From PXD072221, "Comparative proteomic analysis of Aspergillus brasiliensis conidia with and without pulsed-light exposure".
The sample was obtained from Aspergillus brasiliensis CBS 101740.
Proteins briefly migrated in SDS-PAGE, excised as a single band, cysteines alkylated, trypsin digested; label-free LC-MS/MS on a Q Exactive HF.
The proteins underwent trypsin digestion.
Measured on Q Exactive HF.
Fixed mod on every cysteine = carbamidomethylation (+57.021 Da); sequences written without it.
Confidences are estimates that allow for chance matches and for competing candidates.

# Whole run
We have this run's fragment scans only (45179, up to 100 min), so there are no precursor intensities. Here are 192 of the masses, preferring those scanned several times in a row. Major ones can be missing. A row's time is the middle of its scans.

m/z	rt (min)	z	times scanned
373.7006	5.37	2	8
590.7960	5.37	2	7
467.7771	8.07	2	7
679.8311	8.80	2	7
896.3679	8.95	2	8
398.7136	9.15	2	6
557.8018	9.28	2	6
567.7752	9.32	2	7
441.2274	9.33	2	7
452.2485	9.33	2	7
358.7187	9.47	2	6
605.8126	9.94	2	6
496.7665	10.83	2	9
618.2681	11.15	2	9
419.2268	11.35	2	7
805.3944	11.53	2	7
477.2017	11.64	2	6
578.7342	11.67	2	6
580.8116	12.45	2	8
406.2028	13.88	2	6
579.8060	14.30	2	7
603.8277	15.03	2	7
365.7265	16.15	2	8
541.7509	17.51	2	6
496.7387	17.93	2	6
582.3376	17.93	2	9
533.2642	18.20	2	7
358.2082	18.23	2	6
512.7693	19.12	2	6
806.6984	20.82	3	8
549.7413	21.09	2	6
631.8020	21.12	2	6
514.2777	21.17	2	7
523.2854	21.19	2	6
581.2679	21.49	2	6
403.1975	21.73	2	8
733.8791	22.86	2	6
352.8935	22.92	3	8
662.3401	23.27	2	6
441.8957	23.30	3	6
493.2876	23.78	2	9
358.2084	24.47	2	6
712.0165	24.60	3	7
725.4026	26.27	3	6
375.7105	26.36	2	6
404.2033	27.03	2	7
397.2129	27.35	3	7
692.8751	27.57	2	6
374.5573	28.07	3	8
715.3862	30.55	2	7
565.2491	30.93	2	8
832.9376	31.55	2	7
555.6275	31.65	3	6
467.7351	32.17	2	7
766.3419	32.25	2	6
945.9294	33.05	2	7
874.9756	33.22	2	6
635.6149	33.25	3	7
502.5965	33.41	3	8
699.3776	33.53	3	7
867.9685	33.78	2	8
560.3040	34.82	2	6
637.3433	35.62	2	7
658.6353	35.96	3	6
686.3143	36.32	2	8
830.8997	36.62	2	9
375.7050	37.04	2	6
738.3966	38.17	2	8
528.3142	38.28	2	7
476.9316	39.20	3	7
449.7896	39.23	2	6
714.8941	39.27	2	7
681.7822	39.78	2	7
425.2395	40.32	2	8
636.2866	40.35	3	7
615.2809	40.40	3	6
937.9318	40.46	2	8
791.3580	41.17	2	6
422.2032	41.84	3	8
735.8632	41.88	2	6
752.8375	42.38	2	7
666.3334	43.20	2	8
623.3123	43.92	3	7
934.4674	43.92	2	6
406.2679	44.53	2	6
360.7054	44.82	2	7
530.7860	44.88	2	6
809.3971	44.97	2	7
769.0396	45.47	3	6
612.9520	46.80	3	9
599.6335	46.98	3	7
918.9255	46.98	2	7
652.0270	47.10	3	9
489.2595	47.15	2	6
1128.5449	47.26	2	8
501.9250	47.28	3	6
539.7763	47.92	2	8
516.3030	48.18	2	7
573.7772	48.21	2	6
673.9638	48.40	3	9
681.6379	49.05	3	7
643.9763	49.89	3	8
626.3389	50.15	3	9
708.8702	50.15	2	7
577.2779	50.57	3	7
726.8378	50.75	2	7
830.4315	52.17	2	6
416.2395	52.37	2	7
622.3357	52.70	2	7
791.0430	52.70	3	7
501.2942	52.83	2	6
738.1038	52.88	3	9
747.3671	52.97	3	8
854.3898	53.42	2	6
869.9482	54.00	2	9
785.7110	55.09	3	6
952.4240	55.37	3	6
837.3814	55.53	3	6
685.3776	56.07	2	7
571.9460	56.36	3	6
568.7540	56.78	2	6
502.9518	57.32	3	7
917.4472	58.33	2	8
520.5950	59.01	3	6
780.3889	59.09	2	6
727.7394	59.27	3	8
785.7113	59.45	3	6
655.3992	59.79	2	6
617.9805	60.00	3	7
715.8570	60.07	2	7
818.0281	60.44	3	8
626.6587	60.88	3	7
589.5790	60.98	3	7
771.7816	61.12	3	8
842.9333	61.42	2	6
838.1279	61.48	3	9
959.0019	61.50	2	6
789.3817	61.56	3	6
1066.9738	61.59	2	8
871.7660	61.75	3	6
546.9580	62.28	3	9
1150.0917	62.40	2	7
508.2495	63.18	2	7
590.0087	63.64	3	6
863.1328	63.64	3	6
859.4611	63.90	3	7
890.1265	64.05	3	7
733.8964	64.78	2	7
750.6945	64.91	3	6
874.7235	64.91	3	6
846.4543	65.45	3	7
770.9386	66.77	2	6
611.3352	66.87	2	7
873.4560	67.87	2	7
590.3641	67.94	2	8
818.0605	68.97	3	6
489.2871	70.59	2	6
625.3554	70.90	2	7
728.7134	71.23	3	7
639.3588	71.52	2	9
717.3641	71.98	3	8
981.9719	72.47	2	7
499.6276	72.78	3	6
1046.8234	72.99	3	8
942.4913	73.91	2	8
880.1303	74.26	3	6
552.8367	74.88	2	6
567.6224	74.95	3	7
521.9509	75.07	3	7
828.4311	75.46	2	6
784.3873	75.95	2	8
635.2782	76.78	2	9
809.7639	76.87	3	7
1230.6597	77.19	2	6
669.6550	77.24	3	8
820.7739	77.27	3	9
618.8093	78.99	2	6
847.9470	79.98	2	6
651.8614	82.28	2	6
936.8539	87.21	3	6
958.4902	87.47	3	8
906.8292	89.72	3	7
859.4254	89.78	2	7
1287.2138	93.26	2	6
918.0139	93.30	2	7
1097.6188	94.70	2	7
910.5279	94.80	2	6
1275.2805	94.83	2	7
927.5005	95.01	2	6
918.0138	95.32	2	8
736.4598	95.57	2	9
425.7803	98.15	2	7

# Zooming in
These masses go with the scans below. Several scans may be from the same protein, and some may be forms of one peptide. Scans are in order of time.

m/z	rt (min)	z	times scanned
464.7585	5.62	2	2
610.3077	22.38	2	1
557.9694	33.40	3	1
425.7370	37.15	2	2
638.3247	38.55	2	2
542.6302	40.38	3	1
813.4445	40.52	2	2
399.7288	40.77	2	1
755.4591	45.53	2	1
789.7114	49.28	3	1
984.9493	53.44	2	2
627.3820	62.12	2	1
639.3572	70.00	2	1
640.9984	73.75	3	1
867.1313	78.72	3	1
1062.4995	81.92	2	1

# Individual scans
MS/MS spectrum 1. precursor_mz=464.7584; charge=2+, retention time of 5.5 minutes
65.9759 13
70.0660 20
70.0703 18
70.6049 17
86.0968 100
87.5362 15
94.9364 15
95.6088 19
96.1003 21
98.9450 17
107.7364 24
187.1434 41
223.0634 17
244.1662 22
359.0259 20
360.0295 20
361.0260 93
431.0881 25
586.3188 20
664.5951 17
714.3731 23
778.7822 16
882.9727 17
Explained peaks: 244.1662 y2; 586.3188 y6; 714.3731 y7; 187.1434 a2; 70.0660 Imm-P; 86.0968 Imm-L/I
Call: ITQSGPTPK [90%]

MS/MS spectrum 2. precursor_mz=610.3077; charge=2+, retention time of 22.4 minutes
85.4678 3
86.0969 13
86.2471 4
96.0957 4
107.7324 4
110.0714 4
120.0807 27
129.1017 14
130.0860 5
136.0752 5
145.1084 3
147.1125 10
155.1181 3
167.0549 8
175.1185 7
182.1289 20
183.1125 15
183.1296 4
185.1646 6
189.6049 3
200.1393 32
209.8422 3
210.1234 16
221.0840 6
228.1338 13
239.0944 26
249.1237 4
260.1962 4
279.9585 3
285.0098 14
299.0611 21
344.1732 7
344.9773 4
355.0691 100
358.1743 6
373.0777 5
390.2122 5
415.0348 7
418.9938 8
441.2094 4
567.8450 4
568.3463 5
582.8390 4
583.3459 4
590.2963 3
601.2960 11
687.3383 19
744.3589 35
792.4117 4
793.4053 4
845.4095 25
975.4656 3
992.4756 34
Explained peaks: 175.1185 y1; 390.2122 y3; 687.3383 y6; 344.1732 y6(2+); 744.3589 y7; 845.4095 y8; 992.4756 y9; 228.1338 b2; 210.1234 b2-18; 358.1743 b3-17; 200.1393 a2; 601.2960 parent-18(2+); 249.1237 int FT; 120.0807 Imm-F
Call: QVFTGPAENTR [99%]

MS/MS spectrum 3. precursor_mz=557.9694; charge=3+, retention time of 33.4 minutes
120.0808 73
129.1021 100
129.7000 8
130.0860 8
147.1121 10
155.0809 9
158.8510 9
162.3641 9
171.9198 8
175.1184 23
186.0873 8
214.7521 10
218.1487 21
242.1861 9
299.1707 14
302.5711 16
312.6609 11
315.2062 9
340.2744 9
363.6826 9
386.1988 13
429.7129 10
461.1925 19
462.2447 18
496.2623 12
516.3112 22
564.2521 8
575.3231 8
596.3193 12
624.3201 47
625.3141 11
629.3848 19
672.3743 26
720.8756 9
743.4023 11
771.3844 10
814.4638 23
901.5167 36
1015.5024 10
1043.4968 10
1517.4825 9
Explained peaks: 218.1487 y2; 516.3112 y6; 315.2062 y7(2+); 814.4638 y10; 901.5167 y11; 496.2623 b5; 624.3201 b6; 312.6609 b6(2+); 771.3844 b7; 386.1988 b7(2+); 429.7129 b8(2+); 1043.4968 b11; 596.3193 a6; 1015.5024 a11; 155.0809 int PG; 186.0873 int GQ; 242.1861 int IK; 299.1707 int GGAL; 120.0808 Imm-F
Call: RPGGQQFSGGALGGAIKA [90%]

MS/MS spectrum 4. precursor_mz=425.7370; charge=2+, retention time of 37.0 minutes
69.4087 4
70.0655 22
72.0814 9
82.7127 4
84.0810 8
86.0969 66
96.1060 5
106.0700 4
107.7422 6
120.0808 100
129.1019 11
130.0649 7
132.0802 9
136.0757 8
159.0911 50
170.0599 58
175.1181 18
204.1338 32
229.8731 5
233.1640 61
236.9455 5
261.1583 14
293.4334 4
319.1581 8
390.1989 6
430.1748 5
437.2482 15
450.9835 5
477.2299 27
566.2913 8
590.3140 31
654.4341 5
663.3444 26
Explained peaks: 204.1338 y2; 319.1581 y3; 390.1989 y4; 477.2299 y5; 590.3140 y6; 261.1583 b2; 129.1019 y1-18; 233.1640 a2; 84.0810 Imm-K-17; 86.0969 Imm-L/I; 120.0808 Imm-F
Call: FLISADGK [99%]

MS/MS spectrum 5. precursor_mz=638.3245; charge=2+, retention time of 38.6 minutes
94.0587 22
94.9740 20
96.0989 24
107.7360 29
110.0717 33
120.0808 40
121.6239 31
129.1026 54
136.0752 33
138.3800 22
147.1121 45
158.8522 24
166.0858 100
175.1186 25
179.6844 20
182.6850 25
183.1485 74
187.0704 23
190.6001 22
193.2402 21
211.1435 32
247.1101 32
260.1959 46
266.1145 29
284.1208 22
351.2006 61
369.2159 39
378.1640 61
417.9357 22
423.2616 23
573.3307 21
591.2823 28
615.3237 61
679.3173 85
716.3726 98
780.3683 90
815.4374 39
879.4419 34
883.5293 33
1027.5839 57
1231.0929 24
Explained peaks: 175.1186 y1; 679.3173 y5; 780.3683 y6; 879.4419 y7; 187.0704 b2; 284.1208 b3; 615.3237 y5-64; 716.3726 y6-64; 815.4374 y7-64; 266.1145 b3-18; 136.0752 Imm-Y
Call: EGPIVTPPYM(ox)R [90%]

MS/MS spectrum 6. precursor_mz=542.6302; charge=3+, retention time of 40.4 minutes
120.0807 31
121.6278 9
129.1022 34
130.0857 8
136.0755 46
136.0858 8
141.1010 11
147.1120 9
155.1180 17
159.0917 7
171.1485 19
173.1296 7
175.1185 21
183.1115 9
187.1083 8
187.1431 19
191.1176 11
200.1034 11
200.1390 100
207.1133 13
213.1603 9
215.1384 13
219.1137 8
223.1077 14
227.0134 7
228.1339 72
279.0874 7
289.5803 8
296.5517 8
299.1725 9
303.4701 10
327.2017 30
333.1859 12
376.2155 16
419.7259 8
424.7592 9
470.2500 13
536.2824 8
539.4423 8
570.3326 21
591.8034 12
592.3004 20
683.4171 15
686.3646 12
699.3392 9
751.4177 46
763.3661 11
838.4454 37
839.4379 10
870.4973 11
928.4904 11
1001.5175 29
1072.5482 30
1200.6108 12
Explained peaks: 175.1185 y1; 333.1859 y3; 470.2500 y4; 751.4177 y7; 376.2155 y7(2+); 838.4454 y8; 419.7259 y8(2+); 1001.5175 y9; 1072.5482 y10; 1200.6108 y11; 228.1339 b2; 327.2017 b3; 591.8034 y11-18(2+); 592.3004 y11-17(2+); 200.1390 a2; 200.1034 int QA; 213.1603 int IV; 299.1725 int VQA; 136.0755 Imm-Y
Call: NIVVQAYSPLAHGTR [99%]

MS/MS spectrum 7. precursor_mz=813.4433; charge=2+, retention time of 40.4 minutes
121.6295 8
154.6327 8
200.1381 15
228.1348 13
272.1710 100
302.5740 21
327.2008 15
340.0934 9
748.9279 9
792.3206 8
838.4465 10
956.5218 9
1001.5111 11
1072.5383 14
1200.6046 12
The same neutral mass as scan 6, in a different charge state and at about the same time. The peaks in common include that scan's b2, b3, y8, y9, y10 and y11.
Explained peaks: 838.4465 y8; 1001.5111 y9; 1072.5383 y10; 1200.6046 y11; 228.1348 b2; 327.2008 b3; 200.1381 a2
Call: NIVVQAYSPLAHGTR [90%]

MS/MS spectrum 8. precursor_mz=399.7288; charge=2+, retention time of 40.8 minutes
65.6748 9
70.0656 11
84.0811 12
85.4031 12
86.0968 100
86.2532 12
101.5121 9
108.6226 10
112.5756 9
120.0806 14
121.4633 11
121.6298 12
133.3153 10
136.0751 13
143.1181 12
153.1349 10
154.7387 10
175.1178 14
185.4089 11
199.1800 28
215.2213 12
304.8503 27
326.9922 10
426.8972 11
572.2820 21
Explained peaks: nothing assigned
Call: none found

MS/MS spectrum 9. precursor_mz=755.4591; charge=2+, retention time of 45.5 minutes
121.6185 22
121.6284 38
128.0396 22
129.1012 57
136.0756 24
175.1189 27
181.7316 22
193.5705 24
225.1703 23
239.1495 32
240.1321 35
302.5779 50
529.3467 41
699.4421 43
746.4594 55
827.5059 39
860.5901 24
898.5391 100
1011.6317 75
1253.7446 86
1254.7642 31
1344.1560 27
Explained peaks: 175.1189 y1; 529.3467 y4; 699.4421 y6; 827.5059 y7; 898.5391 y8; 1011.6317 y9; 1253.7446 y11; 239.1495 b2-18; 240.1321 b2-17; 746.4594 parent-18(2+)
Call: QKELLAQGIILQR [99%]

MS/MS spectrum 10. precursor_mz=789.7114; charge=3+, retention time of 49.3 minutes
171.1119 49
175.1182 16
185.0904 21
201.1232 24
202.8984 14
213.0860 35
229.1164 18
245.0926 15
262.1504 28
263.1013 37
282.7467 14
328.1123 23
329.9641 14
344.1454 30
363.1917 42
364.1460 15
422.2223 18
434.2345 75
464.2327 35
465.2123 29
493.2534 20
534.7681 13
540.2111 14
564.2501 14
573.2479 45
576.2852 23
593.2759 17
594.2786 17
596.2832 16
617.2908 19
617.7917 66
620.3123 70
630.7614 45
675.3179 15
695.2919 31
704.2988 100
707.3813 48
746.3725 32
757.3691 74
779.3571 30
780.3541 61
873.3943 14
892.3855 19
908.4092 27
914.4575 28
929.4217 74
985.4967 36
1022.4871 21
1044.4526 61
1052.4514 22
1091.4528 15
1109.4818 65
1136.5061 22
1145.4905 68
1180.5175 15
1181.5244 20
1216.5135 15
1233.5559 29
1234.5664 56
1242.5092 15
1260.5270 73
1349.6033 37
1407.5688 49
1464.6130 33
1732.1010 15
Explained peaks: 175.1182 y1; 707.3813 y7; 1052.4514 y10; 1109.4818 y11; 1180.5175 y12; 746.3725 b6; 422.2223 b7(2+); 914.4575 b8; 985.4967 b9; 493.2534 b9(2+); 1091.4528 y11-18; 534.7681 b10-18(2+); 1181.5244 y12 iso1
Call: IERFEAPAATTAGDDDGFATVGR [90%]

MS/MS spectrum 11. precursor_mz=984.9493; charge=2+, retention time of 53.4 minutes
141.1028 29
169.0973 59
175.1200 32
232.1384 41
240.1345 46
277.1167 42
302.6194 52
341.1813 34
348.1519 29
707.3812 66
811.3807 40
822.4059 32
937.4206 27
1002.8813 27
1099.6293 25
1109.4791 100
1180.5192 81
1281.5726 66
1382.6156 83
Relative to scan 10, this peptide measures about 398.23 Da lighter. Recurring here: that scan's y1, y7, y11 and y12. Moved by the same mass: scan 10's b6 to 348.1519 (b3 here).
Explained peaks: 175.1200 y1; 232.1384 y2; 707.3812 y7; 822.4059 y8; 937.4206 y9; 1109.4791 y11; 1180.5192 y12; 1281.5726 y13; 1382.6156 y14; 811.3807 y17(2+); 277.1167 b2; 348.1519 b3; 141.1028 int AP-28; 169.0973 int AP; 240.1345 int APA; 341.1813 int PAAT
Call: FEAPAATTAGDDDGFATVGR [99%]

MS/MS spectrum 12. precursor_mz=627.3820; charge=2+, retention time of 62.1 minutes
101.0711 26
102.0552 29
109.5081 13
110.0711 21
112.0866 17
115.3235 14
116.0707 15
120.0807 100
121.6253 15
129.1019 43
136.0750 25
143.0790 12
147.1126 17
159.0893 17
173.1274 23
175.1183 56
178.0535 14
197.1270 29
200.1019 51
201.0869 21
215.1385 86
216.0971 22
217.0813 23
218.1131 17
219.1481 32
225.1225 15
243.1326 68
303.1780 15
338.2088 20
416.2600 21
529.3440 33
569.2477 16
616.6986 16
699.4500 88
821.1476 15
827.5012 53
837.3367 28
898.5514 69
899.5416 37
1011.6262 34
Against scan 9, this peptide measures about 256.15 Da lighter. Shared peaks include that scan's y1, y4, y6, y7, y8 and y9.
Explained peaks: 175.1183 y1; 303.1780 y2; 416.2600 y3; 529.3440 y4; 699.4500 y6; 827.5012 y7; 898.5514 y8; 1011.6262 y9; 243.1326 b2; 225.1225 b2-18; 338.2088 b3-18; 102.0552 a1; 215.1385 a2; 200.1019 int AQ; 101.0711 Imm-Q; 112.0866 Imm-R-17
Call: ELLAQGIILQR [99%]

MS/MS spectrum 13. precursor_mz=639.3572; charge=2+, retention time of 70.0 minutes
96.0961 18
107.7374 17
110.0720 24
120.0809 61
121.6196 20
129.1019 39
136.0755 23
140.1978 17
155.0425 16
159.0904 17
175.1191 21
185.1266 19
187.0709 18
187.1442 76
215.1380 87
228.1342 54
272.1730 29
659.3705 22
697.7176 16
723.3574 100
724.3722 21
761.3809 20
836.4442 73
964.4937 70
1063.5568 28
Explained peaks: 175.1191 y1; 723.3574 y6; 836.4442 y7; 964.4937 y8; 1063.5568 y9; 215.1380 b2; 187.1442 a2; 228.1342 int VQ; 120.0809 Imm-F
Call: TLVQIGLCAFR [99%]

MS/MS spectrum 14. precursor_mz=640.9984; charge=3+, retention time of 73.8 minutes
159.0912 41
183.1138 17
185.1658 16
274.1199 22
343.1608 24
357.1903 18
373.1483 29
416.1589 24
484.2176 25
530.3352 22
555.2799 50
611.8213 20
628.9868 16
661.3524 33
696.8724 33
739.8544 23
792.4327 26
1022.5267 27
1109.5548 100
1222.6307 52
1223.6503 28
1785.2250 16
Explained peaks: 530.3352 y4; 792.4327 y6; 1022.5267 y8; 1109.5548 y9; 555.2799 y9(2+); 1222.6307 y10; 611.8213 y10(2+); 661.3524 y11(2+); 696.8724 y12(2+); 343.1608 b3; 357.1903 int WAV; 373.1483 int DWA; 159.0912 Imm-W
Call: INDWAVISTEFDKLNR [99%]

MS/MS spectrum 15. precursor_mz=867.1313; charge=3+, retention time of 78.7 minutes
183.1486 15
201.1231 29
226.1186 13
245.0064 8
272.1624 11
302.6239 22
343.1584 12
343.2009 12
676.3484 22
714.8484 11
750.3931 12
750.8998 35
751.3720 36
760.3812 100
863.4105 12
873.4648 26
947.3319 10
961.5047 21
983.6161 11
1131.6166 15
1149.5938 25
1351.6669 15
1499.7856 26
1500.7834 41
Explained peaks: 760.3812 y7; 873.4648 y8; 1149.5938 y10; 751.3720 b7; 961.5047 b9; 1131.6166 b11; 676.3484 b13(2+)
Call: LNSGHEIPILGYGVYLIPASQTEK [90%]

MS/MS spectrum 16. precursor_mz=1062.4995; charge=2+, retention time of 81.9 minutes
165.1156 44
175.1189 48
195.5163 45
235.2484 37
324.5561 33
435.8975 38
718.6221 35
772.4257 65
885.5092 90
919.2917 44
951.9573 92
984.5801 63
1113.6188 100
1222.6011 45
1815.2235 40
Explained peaks: 175.1189 y1; 772.4257 y6; 885.5092 y7; 984.5801 y8; 1113.6188 y9; 951.9573 y16(2+)
Call: GYPTDM(ox)DDVEVINQLLER via the M+1 peak [90%]

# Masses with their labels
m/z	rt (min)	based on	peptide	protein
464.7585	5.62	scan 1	ITQSGPTPK	NIP1
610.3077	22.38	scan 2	QVFTGPAENTR	NIP1
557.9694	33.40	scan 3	RPGGQQFSGGALGGAIKA	NIP1
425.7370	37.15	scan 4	FLISADGK	Glutathione peroxidase (A0A1L9UWB8)
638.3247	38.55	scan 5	EGPIVTPPYM(ox)R	AB hydrolase-1 domain-containing protein (A0A1L9U3D4)
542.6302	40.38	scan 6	NIVVQAYSPLAHGTR	D-xylose reductase [NAD(P)H] (A0A1L9UCW6)
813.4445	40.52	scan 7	NIVVQAYSPLAHGTR	D-xylose reductase [NAD(P)H] (A0A1L9UCW6)
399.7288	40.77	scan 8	unassigned	-
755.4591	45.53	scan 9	QKELLAQGIILQR	NIP1
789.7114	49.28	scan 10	IERFEAPAATTAGDDDGFATVGR	NIP1
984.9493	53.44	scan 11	FEAPAATTAGDDDGFATVGR	NIP1
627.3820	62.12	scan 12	ELLAQGIILQR	NIP1
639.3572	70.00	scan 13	TLVQIGLCAFR	NIP1
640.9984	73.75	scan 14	INDWAVISTEFDKLNR	NIP1
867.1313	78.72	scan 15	LNSGHEIPILGYGVYLIPASQTEK	D-xylose reductase [NAD(P)H] (A0A1L9UCW6)
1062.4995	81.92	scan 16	GYPTDM(ox)DDVEVINQLLER via the M+1 peak	AB hydrolase-1 domain-containing protein (A0A1L9U3D4)

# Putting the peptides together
- Scans 1, 2, 3, 9, 10, 11, 12, 13 and 14: 9 peptides of Eukaryotic translation initiation factor 3 subunit C (NIP1, A0A1L9UYV2). These scans cover residues 104-119, 124-132, 215-237, 541-551, 571-583, 655-665 and 847-864 of its 864 residues.
- Scans 5 and 16: 2 peptides of AB hydrolase-1 domain-containing protein (ASPBRDRAFT_201318, A0A1L9U3D4). These scans cover residues 65-82 and 150-160 of its 277 residues.
- Scans 6, 7 and 15: 2 peptides of D-xylose reductase [NAD(P)H] (ASPBRDRAFT_45858, A0A1L9UCW6). These scans cover residues 13-36 and 190-204 of its 282 residues.